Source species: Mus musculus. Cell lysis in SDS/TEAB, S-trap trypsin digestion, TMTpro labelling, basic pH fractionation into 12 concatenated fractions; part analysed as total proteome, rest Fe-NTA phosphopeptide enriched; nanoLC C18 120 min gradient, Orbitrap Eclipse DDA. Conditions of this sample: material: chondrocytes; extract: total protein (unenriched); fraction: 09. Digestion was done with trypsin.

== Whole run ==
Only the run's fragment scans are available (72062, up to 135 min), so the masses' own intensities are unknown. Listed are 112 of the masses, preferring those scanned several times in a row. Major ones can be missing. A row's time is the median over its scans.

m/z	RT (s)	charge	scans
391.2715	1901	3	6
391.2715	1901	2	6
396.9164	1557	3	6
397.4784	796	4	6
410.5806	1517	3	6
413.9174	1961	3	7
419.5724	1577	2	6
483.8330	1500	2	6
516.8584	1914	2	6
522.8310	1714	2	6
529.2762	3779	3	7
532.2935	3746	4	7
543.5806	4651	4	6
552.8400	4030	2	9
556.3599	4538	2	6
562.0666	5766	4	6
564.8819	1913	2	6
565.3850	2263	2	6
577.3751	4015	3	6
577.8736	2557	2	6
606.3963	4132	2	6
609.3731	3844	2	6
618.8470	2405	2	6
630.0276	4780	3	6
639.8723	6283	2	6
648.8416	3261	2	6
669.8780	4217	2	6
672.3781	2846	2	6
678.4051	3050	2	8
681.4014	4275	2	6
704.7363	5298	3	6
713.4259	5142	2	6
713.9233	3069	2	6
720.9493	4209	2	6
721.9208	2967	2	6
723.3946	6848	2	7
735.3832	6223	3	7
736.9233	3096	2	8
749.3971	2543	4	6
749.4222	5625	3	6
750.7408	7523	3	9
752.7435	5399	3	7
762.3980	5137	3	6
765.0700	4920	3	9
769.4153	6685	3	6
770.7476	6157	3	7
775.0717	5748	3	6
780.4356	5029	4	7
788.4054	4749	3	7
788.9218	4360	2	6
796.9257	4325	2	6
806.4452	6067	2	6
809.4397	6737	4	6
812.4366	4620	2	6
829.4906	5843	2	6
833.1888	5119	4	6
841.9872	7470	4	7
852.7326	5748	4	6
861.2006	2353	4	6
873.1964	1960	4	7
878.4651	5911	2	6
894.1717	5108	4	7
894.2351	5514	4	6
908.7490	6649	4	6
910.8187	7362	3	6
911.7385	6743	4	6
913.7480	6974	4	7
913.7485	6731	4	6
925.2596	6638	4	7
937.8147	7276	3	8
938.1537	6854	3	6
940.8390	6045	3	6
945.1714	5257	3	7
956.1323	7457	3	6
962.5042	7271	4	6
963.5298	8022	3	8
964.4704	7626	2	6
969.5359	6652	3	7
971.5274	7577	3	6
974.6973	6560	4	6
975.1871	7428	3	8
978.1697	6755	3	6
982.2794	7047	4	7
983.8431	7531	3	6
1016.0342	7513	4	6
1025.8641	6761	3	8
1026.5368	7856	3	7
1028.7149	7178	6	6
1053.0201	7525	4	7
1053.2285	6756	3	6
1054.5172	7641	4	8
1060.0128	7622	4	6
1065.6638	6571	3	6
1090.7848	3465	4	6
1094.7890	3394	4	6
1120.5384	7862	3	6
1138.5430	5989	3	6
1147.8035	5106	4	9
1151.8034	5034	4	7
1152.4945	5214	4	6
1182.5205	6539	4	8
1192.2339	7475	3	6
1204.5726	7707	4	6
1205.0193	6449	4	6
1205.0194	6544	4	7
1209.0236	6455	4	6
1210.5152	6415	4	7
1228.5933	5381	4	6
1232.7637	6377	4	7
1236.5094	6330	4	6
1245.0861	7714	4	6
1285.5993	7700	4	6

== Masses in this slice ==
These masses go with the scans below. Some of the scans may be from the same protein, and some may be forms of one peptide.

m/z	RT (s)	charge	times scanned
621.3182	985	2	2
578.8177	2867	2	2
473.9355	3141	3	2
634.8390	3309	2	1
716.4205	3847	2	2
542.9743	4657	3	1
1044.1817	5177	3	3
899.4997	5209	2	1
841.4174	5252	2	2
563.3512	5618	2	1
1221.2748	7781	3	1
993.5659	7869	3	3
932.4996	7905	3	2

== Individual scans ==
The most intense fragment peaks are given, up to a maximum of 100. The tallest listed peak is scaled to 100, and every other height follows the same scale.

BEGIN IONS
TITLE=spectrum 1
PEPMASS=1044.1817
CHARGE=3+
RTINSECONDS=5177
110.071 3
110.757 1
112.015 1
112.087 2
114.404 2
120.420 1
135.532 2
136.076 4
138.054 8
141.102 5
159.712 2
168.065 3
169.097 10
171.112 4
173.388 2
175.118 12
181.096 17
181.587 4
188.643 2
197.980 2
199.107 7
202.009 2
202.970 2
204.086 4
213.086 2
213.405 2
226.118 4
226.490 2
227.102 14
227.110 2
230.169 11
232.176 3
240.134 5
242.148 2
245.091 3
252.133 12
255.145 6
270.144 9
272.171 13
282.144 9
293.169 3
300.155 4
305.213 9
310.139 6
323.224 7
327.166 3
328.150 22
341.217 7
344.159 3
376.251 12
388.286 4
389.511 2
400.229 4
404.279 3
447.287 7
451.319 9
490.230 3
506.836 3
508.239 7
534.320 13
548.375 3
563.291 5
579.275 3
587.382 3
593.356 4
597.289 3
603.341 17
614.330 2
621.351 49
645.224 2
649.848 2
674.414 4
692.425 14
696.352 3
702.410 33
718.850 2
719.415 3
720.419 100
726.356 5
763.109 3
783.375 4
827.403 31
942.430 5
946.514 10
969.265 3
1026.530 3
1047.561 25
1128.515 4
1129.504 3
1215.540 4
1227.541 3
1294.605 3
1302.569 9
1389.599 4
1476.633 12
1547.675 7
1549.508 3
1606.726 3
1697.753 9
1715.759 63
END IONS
ID: [+304.2071]-AASSVPETPTAVPAASSSSWDTYYQPR (prob. 99%)
Protein: Phosphatidylserine lipase ABHD16A (Abhd16a, Q9Z1Q2)
Annotation: 112.09 is imm(R-NH3), 136.08 is imm(Y), 141.10 is PA-CO internal, 169.10 is PA internal, 171.11 is AV internal, 175.12 is y1, 181.10 is TP-H2O internal, 199.11 is TP internal, 226.12 is QP internal, 227.10 is PE internal, 240.13 is PAA internal, 252.13 is PTA-H2O internal, 255.15 is y2-NH3, 270.14 is PTA internal, 272.17 is y2, 282.14 is TPT-H2O internal, 300.16 is TPT internal, 305.21 is cleaved tag, 310.14 is PET-H2O internal, 327.17 is PAAS internal, 328.15 is PET internal, 376.25 is b1, 400.23 is y3, 447.29 is b2, 534.32 is b3, 563.29 is y4, 593.36 is a4, 597.29 is PETPTA internal, 603.34 is b4-H2O, 621.35 is b4, 692.43 is a5, 702.41 is b5-H2O, 720.42 is b5, 726.36 is y5, 827.40 is y6, 942.43 is y7, 946.51 is b7, 1047.56 is b8, 1128.52 is y8, 1215.54 is y9, 1302.57 is y10, 1389.60 is y11, 1476.63 is y12, 1547.68 is y13, 1697.75 is y15-H2O, 1715.76 is y15

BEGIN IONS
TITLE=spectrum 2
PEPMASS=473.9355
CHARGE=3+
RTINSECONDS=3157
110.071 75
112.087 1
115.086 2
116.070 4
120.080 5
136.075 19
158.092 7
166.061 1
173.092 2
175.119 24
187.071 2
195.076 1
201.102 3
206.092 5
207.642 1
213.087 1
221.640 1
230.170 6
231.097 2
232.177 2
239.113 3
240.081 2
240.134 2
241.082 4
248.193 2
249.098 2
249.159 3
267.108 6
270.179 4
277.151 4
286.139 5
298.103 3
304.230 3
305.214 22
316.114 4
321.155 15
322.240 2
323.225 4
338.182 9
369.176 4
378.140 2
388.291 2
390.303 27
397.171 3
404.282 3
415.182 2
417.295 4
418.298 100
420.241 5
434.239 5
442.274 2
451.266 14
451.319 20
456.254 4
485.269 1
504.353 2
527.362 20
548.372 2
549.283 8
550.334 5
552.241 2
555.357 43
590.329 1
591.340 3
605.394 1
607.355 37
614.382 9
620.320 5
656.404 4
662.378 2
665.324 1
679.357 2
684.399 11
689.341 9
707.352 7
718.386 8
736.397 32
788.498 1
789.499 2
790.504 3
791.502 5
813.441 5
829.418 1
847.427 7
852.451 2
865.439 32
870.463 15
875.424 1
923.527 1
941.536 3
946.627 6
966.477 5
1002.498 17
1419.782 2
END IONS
ID: [+304.2071]-LHEEGVIYR (prob. 99%)
Protein: Valine--tRNA ligase (Vars1, Q9Z1Q9)
Annotation: 110.07 is imm(H), 112.09 is imm(R-NH3), 136.08 is imm(Y), 158.09 is y1-NH3, 175.12 is y1, 187.07 is EG internal, 239.11 is HE-CO internal, 249.10 is HE-H2O internal, 267.11 is HE internal, 270.18 is GVI internal, 286.14 is EGV internal, 298.10 is EEG-H2O internal, 305.21 is cleaved tag, 316.11 is EEG internal, 321.16 is y2-NH3, 338.18 is y2, 390.30 is a1, 415.18 is EEGV internal, 418.30 is b1, 434.24 is y3-NH3, 451.27 is y3, 485.27 is b6++, 527.36 is a2, 550.33 is y4, 555.36 is b2, 590.33 is y5-NH3, 607.36 is y5, 656.40 is a3, 684.40 is b3, 718.39 is y6-H2O, 736.40 is y6, 813.44 is b4, 847.43 is y7-H2O, 852.45 is b5-H2O, 865.44 is y7, 870.46 is b5, 1002.50 is y8, 1419.78 is precursor

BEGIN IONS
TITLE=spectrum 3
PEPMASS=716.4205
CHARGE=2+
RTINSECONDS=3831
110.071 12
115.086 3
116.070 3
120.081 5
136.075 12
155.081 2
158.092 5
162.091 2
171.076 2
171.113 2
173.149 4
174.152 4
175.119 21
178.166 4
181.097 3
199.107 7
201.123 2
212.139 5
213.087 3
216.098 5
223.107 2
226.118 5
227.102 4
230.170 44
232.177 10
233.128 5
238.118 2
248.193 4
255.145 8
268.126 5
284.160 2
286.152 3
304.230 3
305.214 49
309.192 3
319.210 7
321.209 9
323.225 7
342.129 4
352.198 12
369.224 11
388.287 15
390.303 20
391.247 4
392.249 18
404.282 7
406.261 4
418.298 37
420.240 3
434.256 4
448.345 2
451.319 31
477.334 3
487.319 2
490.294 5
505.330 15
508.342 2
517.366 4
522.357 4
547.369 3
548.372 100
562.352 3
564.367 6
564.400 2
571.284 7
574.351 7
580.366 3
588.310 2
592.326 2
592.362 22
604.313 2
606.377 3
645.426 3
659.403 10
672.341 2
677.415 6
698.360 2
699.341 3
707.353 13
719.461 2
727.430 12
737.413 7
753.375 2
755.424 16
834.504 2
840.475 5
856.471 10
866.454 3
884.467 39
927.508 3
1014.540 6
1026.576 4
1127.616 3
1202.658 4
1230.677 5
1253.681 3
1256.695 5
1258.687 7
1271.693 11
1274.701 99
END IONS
ID: [+304.2071]-LSSYEPK[+304.2071] (prob. 99%)
Protein: Inhibitor of nuclear factor kappa-B kinase-interacting protein (Ikbip, Q9DBZ1)
Annotation: 136.08 is imm(Y), 305.21 is cleaved tag, 390.30 is a1, 418.30 is b1, 451.32 is y1, 477.33 is a2, 487.32 is b2-H2O, 505.33 is b2, 548.37 is y2, 564.37 is a3, 574.35 is b3-H2O, 592.36 is b3, 659.40 is y3-H2O, 677.42 is y3, 727.43 is a4, 737.41 is b4-H2O, 755.42 is b4, 840.48 is y4, 856.47 is a5, 866.45 is b5-H2O, 884.47 is b5, 927.51 is y5, 1014.54 is y6

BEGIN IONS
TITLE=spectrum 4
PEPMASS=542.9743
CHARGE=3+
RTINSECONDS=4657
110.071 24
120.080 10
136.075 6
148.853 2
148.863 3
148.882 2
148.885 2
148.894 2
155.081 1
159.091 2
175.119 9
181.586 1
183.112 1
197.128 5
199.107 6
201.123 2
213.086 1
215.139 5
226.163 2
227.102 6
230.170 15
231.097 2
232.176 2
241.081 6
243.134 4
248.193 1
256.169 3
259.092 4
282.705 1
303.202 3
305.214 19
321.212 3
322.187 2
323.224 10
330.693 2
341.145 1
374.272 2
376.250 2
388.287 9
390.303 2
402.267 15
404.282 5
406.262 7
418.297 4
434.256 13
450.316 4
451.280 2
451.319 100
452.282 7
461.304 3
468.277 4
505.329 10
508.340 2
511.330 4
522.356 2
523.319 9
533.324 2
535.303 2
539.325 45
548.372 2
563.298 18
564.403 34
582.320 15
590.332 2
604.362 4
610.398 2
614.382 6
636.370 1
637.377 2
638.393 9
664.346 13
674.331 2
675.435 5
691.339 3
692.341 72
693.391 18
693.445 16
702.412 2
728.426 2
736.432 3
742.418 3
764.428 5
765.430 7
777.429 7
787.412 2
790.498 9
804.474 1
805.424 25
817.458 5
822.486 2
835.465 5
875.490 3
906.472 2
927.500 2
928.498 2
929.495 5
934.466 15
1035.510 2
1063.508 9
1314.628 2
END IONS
ID: [+304.2071]-EEELEELK[+304.2071] (prob. 99%)
Protein: PSME3-interacting protein (Psme3ip1, Q91WE2)
Annotation: 215.14 is EL-CO internal, 226.16 is y1++, 231.10 is EE-CO internal, 241.08 is EE-H2O internal, 243.13 is EL internal, 259.09 is EE internal, 282.71 is y2++, 305.21 is cleaved tag, 406.26 is a1, 434.26 is b1, 451.32 is y1, 535.30 is a2, 563.30 is b2, 564.40 is y2, 664.35 is a3, 674.33 is b3-H2O, 675.44 is y3-H2O, 692.34 is b3, 693.45 is y3, 777.43 is a4, 787.41 is b4-H2O, 804.47 is y4-H2O, 805.42 is b4, 822.49 is y4, 906.47 is a5, 934.47 is b5, 1035.51 is a6, 1063.51 is b6

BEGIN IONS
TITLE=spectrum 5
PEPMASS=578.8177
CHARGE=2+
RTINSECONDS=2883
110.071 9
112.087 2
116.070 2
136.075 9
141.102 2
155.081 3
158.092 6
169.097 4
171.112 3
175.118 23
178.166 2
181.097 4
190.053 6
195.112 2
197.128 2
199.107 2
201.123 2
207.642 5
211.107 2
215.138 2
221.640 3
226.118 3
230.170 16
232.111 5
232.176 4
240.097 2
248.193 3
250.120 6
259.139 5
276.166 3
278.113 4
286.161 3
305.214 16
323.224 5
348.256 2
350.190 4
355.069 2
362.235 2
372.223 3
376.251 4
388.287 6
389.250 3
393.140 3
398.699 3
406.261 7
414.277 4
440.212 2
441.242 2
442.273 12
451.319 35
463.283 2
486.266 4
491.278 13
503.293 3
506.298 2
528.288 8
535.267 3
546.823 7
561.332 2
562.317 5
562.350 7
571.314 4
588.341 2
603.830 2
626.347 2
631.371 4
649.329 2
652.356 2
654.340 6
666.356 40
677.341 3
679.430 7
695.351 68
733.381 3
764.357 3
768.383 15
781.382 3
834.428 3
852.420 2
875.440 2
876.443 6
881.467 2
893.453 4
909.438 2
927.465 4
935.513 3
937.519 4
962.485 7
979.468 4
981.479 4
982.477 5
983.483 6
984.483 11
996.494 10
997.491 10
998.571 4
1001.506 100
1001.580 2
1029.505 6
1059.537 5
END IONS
ID: [+304.2071]-ADYNLTR (prob. 99%)
Protein: Valine--tRNA ligase (Vars1, Q9Z1Q9)
Annotation: 112.09 is imm(R-NH3), 136.08 is imm(Y), 158.09 is y1-NH3, 175.12 is y1, 259.14 is y2-NH3, 276.17 is y2, 305.21 is cleaved tag, 348.26 is a1, 372.22 is y3-NH3, 376.25 is b1, 389.25 is y3, 393.14 is DYN internal, 463.28 is a2, 486.27 is y4-NH3, 491.28 is b2, 503.29 is y4, 626.35 is a3, 649.33 is y5-NH3, 654.34 is b3, 666.36 is y5, 764.36 is y6-NH3, 768.38 is b4, 781.38 is y6, 881.47 is b5

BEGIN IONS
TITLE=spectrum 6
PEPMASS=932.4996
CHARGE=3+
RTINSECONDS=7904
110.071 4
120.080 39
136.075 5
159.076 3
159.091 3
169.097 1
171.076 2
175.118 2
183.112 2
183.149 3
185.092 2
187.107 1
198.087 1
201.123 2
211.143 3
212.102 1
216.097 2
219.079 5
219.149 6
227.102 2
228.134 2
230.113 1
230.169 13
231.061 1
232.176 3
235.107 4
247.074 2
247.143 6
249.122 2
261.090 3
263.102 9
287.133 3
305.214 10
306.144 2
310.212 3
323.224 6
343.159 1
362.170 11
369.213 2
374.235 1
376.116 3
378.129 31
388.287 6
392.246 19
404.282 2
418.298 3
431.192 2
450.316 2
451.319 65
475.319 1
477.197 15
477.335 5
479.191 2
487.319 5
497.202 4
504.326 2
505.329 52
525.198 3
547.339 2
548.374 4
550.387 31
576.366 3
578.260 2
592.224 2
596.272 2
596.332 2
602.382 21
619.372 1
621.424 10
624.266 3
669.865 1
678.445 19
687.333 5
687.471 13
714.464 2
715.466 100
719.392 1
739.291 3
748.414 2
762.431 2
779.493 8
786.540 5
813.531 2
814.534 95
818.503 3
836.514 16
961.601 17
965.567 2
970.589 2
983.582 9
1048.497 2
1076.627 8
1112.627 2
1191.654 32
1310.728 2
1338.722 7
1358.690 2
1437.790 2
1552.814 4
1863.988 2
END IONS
ID: [+304.2071]-SLPIVFDDFVDMEFGTGAVK[+304.2071] (prob. 99%)
Protein: Valine--tRNA ligase (Vars1, Q9Z1Q9)
Annotation: 120.08 is imm(F), 159.08 is GT internal, 183.15 is LP-CO internal, 198.09 is GTG-H2O internal, 211.14 is LP internal, 212.10 is TGA-H2O internal, 216.10 is GTG internal, 219.08 is DM-CO internal, 219.15 is VF-CO internal, 228.13 is GAV internal, 230.11 is TGA internal, 231.06 is DD internal, 235.11 is FD-CO internal, 247.07 is DM internal, 247.14 is VF internal, 261.09 is ME internal, 263.10 is FD internal, 287.13 is GTGA internal, 305.21 is cleaved tag, 306.14 is FGT internal, 310.21 is PIV internal, 362.17 is VFD internal, 376.12 is DME internal, 378.13 is FDD internal, 392.25 is b1, 451.32 is y1, 477.20 is VFDD internal, 477.34 is a2, 487.32 is b2-H2O, 505.33 is b2, 525.20 is FDDF internal, 550.39 is y2, 602.38 is b3, 621.42 is y3, 678.45 is y4, 687.33 is PIVFDD internal, 687.47 is a4, 715.47 is b4, 779.49 is y5, 786.54 is a5, 814.53 is b5, 818.50 is y6-H2O, 836.51 is y6, 961.60 is b6, 965.57 is y7-H2O, 983.58 is y7, 1076.63 is b7, 1112.63 is y8, 1191.65 is b8, 1310.73 is a9, 1338.72 is b9, 1358.69 is y10, 1437.79 is b10, 1552.81 is b11

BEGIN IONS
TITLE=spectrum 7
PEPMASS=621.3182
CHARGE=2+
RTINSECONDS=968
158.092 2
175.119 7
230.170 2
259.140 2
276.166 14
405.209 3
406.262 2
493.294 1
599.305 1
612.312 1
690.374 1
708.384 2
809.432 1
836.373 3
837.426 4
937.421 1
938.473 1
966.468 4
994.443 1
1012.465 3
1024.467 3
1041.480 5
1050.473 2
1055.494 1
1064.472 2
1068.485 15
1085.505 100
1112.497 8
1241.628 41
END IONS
ID: [+304.2071]-TSQSEETR (prob. 99%)
Protein: Calcium/calmodulin-dependent protein kinase type II subunit gamma (Camk2g, Q923T9) (or a close relative)
Annotation: 158.09 is y1-NH3, 175.12 is y1, 259.14 is y2-NH3, 276.17 is y2, 405.21 is y3, 406.26 is b1, 493.29 is b2, 612.31 is precursor-H2O++, 690.37 is b4-H2O, 708.38 is b4, 809.43 is a5, 836.37 is y7, 837.43 is b5, 938.47 is a6, 966.47 is b6, 1241.63 is precursor

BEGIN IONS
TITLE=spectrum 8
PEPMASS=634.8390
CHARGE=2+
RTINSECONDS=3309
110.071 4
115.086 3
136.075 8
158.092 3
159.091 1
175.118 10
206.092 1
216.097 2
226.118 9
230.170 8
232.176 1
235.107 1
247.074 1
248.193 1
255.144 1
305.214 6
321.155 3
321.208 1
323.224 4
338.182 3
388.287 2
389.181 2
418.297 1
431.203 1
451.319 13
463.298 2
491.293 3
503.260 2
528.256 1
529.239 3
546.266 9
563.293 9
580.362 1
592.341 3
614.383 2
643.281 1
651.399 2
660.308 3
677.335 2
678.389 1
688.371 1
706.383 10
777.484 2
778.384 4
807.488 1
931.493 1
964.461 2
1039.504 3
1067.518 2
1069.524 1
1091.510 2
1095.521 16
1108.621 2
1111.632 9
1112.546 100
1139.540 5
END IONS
ID: [+304.2071]-WTNPQYR (prob. 99%)
Protein: Phosphatidylserine lipase ABHD16A (Abhd16a, Q9Z1Q2) (or a close relative)
Annotation: 136.08 is imm(Y), 158.09 is y1-NH3, 159.09 is imm(W), 175.12 is y1, 305.21 is cleaved tag, 321.16 is y2-NH3, 338.18 is y2, 389.18 is PQY internal, 463.30 is a1, 491.29 is b1, 546.27 is y4-NH3, 563.29 is y4, 592.34 is b2, 660.31 is y5-NH3, 677.34 is y5, 678.39 is a3, 688.37 is b3-H2O, 706.38 is b3, 778.38 is y6, 931.49 is b5

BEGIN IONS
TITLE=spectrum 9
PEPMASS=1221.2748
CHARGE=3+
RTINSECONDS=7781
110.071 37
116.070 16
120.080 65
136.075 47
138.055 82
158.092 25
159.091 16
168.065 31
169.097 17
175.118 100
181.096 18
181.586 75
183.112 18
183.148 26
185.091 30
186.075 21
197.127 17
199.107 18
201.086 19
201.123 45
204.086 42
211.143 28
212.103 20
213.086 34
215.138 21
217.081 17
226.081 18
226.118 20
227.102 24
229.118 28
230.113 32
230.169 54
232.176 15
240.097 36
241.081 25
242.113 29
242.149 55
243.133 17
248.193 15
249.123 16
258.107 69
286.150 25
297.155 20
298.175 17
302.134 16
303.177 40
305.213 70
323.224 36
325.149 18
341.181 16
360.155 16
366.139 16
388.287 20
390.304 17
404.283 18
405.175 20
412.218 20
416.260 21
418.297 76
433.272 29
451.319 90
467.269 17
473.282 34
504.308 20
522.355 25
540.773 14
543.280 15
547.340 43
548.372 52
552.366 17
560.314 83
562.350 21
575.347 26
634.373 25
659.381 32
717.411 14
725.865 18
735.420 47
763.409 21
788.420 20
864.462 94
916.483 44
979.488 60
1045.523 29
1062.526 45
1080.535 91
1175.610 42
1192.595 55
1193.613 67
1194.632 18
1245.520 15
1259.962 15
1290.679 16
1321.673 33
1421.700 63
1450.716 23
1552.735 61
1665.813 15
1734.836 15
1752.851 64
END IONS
ID: [+304.2071]-LESTEN[+0.9840]TLQEATSSISLMTQFEQEVSGLQR (prob. 99%)
Protein: Inhibitor of nuclear factor kappa-B kinase-interacting protein (Ikbip, Q9DBZ1)
Annotation: 120.08 is imm(F), 158.09 is y1-NH3, 175.12 is y1, 183.11 is SI-H2O internal, 197.13 is TL-H2O internal, 201.09 is EA internal, 201.12 is SI internal, 212.10 is TQ-H2O internal, 215.14 is TL internal, 217.08 is ES internal, 229.12 is EV internal, 230.11 is TQ internal, 240.10 is QE-H2O internal, 242.15 is LQ internal, 258.11 is QE internal, 286.15 is y2-NH3, 302.13 is EAT internal, 303.18 is y2, 305.21 is cleaved tag, 390.30 is a1, 405.18 is QFE internal, 416.26 is y3, 418.30 is b1, 473.28 is y4, 547.34 is b2, 560.31 is y5, 634.37 is b3, 659.38 is y6, 717.41 is b4-H2O, 735.42 is b4, 788.42 is y7, 864.46 is b5, 916.48 is y8, 979.49 is b6, 1045.52 is y9, 1062.53 is b7-H2O, 1080.54 is b7, 1175.61 is b8-H2O, 1192.60 is y10, 1193.61 is b8, 1321.67 is b9, 1421.70 is y12, 1450.72 is b10, 1552.74 is y13, 1665.81 is y14, 1734.84 is y15-H2O, 1752.85 is y15

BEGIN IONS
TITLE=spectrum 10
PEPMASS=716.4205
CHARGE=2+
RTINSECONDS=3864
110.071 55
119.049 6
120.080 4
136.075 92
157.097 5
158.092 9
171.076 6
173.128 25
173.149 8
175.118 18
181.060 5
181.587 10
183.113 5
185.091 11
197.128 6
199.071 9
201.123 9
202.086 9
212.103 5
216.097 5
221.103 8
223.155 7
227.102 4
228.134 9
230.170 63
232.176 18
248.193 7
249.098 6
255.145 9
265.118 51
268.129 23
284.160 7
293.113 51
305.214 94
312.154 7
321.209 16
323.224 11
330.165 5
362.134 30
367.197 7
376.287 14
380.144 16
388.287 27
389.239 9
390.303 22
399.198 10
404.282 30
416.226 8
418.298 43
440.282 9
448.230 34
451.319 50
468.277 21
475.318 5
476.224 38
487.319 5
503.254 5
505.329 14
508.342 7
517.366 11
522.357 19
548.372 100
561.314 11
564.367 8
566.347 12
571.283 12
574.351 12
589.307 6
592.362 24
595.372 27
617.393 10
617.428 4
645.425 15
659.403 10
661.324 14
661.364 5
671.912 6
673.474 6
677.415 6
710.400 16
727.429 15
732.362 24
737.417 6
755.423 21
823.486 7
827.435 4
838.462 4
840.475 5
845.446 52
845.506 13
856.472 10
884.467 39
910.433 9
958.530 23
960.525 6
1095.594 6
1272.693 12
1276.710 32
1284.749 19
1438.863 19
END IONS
The same precursor as scan 3. Recurring here: that scan's b2, b3, b4, b5, y1, y2, y3 and y4.
ID: [+304.2071]-LSSYEPK[+304.2071] (prob. 99%)
Protein: Inhibitor of nuclear factor kappa-B kinase-interacting protein (Ikbip, Q9DBZ1)
Annotation: 136.08 is imm(Y), 305.21 is cleaved tag, 362.13 is SYE-H2O internal, 380.14 is SYE internal, 390.30 is a1, 418.30 is b1, 451.32 is y1, 487.32 is b2-H2O, 505.33 is b2, 548.37 is y2, 564.37 is a3, 574.35 is b3-H2O, 592.36 is b3, 659.40 is y3-H2O, 677.42 is y3, 727.43 is a4, 737.42 is b4-H2O, 755.42 is b4, 840.48 is y4, 856.47 is a5, 884.47 is b5

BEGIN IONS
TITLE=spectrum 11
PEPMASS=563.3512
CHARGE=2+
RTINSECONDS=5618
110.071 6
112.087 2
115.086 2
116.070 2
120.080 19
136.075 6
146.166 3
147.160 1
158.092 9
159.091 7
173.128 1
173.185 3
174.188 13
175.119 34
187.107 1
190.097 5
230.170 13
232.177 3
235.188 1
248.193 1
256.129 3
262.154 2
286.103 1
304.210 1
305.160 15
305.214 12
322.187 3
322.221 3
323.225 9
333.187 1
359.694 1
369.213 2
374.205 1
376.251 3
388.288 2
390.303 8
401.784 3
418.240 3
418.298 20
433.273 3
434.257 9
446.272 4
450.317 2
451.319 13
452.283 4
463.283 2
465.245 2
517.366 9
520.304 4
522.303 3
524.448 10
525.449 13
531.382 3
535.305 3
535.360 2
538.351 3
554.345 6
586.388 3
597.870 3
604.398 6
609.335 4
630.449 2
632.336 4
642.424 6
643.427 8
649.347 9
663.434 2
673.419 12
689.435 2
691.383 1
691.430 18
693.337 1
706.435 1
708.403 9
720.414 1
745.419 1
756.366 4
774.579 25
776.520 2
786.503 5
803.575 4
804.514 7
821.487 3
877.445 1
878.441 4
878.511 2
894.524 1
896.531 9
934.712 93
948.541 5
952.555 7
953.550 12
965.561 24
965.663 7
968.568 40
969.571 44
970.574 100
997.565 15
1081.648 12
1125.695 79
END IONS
ID: [+304.2071]-IVSSIFR (prob. 99%)
Protein: PSME3-interacting protein (Psme3ip1, Q91WE2)
Annotation: 112.09 is imm(R-NH3), 120.08 is imm(F), 158.09 is y1-NH3, 175.12 is y1, 305.16 is y2-NH3, 305.21 is cleaved tag, 322.19 is y2, 390.30 is a1, 418.24 is y3-NH3, 418.30 is b1, 517.37 is b2, 522.30 is y4, 554.35 is precursor-H2O++, 586.39 is b3-H2O, 604.40 is b3, 609.34 is y5, 663.43 is a4, 673.42 is b4-H2O, 691.38 is y6-NH3, 691.43 is b4, 708.40 is y6, 776.52 is a5, 786.50 is b5-H2O, 804.51 is b5, 1125.70 is precursor

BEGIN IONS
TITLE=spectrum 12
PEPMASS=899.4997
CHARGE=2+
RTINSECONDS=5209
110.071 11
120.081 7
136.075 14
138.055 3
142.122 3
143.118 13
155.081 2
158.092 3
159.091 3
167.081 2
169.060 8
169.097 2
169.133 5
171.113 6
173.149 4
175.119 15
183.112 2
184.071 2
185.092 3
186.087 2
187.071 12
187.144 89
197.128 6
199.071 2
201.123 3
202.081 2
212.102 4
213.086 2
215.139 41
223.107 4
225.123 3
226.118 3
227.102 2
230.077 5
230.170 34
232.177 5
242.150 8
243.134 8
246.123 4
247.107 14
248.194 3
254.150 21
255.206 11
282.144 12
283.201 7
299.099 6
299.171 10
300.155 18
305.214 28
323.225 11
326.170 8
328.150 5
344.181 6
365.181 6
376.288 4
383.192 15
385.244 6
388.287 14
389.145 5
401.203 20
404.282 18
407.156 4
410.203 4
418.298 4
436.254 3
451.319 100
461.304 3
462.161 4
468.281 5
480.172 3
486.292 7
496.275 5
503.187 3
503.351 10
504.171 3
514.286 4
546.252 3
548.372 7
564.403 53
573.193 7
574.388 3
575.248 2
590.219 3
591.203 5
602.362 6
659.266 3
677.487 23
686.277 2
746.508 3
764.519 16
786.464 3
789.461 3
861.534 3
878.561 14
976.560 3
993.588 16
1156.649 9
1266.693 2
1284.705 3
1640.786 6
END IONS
ID: TLEGIQYDNSLLK[+304.2071] (prob. 99%)
Protein: Inhibitor of nuclear factor kappa-B kinase-interacting protein (Ikbip, Q9DBZ1)
Annotation: 136.08 is imm(Y), 143.12 is GI-CO internal, 169.06 is EG-H2O internal, 171.11 is GI internal, 183.11 is SL-H2O internal, 184.07 is NS-H2O internal, 187.07 is EG internal, 187.14 is a2, 197.13 is b2-H2O, 201.12 is SL internal, 202.08 is NS internal, 215.14 is b2, 225.12 is LE-H2O internal, 230.08 is DN internal, 242.15 is IQ internal, 243.13 is LE internal, 282.14 is LEG-H2O internal, 299.17 is GIQ internal, 300.16 is LEG internal, 305.21 is cleaved tag, 326.17 is b3-H2O, 344.18 is b3, 383.19 is b4-H2O, 401.20 is b4, 407.16 is QYD internal, 451.32 is y1, 480.17 is YDNS internal, 486.29 is a5, 496.28 is b5-H2O, 514.29 is b5, 564.40 is y2, 677.49 is y3, 746.51 is y4-H2O, 764.52 is y4, 861.53 is y5-NH3, 878.56 is y5, 976.56 is y6-NH3, 993.59 is y6, 1156.65 is y7, 1266.69 is y8-H2O, 1284.71 is y8

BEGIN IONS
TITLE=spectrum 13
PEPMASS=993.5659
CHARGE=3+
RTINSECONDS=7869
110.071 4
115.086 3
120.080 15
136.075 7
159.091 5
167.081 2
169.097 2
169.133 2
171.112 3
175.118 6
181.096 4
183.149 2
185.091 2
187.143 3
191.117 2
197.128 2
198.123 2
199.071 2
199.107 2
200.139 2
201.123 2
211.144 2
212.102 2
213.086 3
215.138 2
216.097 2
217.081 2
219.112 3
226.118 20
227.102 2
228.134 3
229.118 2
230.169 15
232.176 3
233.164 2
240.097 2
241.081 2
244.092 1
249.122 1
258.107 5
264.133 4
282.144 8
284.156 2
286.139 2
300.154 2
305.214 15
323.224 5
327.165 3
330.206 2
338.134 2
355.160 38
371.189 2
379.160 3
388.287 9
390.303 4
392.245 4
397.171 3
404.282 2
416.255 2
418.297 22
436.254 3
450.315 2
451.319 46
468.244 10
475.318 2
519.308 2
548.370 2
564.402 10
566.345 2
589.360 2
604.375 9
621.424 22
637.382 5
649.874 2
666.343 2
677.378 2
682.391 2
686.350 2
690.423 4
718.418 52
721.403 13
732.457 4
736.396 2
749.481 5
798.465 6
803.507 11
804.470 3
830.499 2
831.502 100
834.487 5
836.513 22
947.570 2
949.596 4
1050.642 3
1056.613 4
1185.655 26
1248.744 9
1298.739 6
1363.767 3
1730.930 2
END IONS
ID: [+304.2071]-LWNLPQELFAVDPTTISQGLK[+304.2071] (prob. 99%)
Protein: Dual specificity protein phosphatase 12 (Dusp12, Q9D0T2)
Annotation: 120.08 is imm(F), 159.09 is imm(W), 171.11 is AV internal, 181.10 is PT-H2O internal, 183.15 is LP-CO internal, 185.09 is DP-CO internal, 187.14 is TI-CO internal, 191.12 is FA-CO internal, 197.13 is TI-H2O internal, 198.12 is PQ-CO internal, 199.11 is PT internal, 200.14 is NL-CO internal, 201.12 is IS internal, 211.14 is LP internal, 213.09 is DP internal, 215.14 is TI internal, 216.10 is SQ internal, 219.11 is FA internal, 226.12 is PQ internal, 228.13 is NL internal, 240.10 is QE-H2O internal, 258.11 is QE internal, 282.14 is PTT-H2O internal, 286.14 is AVD internal, 300.15 is PTT internal, 305.21 is cleaved tag, 355.16 is PQE internal, 371.19 is QEL internal, 390.30 is a1, 418.30 is b1, 451.32 is y1, 468.24 is LPQE internal, 564.40 is y2, 604.38 is b2, 621.42 is y3, 682.39 is y10++, 686.35 is PQELFA internal, 690.42 is a3, 718.42 is b3, 732.46 is y4-NH3, 749.48 is y4, 803.51 is a4, 831.50 is b4, 836.51 is y5, 949.60 is y6, 1050.64 is y7, 1056.61 is b6, 1185.66 is b7, 1248.74 is y9, 1298.74 is b8, 1363.77 is y10, 1730.93 is b12

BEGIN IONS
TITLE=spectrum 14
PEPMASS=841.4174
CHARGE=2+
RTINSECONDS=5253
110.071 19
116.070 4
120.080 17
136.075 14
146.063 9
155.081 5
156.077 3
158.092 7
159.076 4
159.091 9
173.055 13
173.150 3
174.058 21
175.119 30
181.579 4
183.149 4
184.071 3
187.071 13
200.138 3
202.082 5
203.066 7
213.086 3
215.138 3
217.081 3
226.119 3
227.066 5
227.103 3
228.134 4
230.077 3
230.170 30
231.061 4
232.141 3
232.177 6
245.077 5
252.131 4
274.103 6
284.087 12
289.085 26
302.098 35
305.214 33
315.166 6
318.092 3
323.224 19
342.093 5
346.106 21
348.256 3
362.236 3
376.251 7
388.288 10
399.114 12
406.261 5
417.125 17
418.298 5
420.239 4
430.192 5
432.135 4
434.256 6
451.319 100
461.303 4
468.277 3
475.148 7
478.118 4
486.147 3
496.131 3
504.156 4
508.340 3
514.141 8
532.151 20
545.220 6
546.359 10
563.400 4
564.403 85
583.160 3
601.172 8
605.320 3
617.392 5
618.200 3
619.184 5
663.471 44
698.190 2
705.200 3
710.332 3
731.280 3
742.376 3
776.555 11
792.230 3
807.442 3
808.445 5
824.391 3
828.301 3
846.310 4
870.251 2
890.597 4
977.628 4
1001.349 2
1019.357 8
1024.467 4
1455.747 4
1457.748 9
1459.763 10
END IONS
ID: [+42.0106]-MDGEDDSNLVIK[+304.2071] (prob. 99%)
Protein: PSME3-interacting protein (Psme3ip1, Q91WE2)
Annotation: 146.06 is a1, 174.06 is b1, 284.09 is DGE-H2O internal, 289.09 is b2, 302.10 is DGE internal, 305.21 is cleaved tag, 315.17 is SNL internal, 318.09 is DDS internal, 346.11 is b3, 417.13 is DGED internal, 430.19 is DSNL internal, 432.14 is DDSN internal, 451.32 is y1, 475.15 is b4, 564.40 is y2, 663.47 is y3, 705.20 is b6, 776.56 is y4, 792.23 is b7, 890.60 is y5, 977.63 is y6, 1001.35 is b9-H2O, 1019.36 is b9

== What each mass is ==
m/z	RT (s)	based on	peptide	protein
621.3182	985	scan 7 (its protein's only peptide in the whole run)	[+304.2071]-TSQSEETR	Camk2g (or a close relative) (rests on one peptide)
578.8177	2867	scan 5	[+304.2071]-ADYNLTR	Vars1
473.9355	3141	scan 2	[+304.2071]-LHEEGVIYR	Vars1
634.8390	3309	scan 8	[+304.2071]-WTNPQYR	Abhd16a (or a close relative)
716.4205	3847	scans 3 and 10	[+304.2071]-LSSYEPK[+304.2071]	Ikbip
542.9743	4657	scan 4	[+304.2071]-EEELEELK[+304.2071]	Psme3ip1
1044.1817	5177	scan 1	[+304.2071]-AASSVPETPTAVPAASSSSWDTYYQPR	Abhd16a
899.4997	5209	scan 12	TLEGIQYDNSLLK[+304.2071]	Ikbip
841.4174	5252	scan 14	[+42.0106]-MDGEDDSNLVIK[+304.2071]	Psme3ip1
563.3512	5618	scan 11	[+304.2071]-IVSSIFR	Psme3ip1
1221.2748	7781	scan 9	[+304.2071]-LESTEN[+0.9840]TLQEATSSISLMTQFEQEVSGLQR	Ikbip
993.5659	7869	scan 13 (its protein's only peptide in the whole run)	[+304.2071]-LWNLPQELFAVDPTTISQGLK[+304.2071]	Dusp12 (rests on one peptide)
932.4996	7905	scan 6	[+304.2071]-SLPIVFDDFVDMEFGTGAVK[+304.2071]	Vars1

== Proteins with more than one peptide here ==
- Scans 1 and 8: 2 peptides of Phosphatidylserine lipase ABHD16A (Abhd16a, Q9Z1Q2). These scans cover residues 25-51 and 119-125 of its 558 residues. 1 of the peptides could also come from a close relative.
- Scans 2, 5 and 6: 3 peptides of Valine--tRNA ligase (Vars1, Q9Z1Q9). These scans cover residues 461-469, 571-590 and 1122-1128 of its 1263 residues.
- Scans 3, 9, 10 and 12: 3 peptides of Inhibitor of nuclear factor kappa-B kinase-interacting protein (Ikbip, Q9DBZ1). These scans cover residues 97-126, 256-262 and 321-333 of its 373 residues.
- Scans 4, 11 and 14: 3 peptides of PSME3-interacting protein (Psme3ip1, Q91WE2). These scans cover residues 1-12, 106-113 and 240-246 of its 254 residues.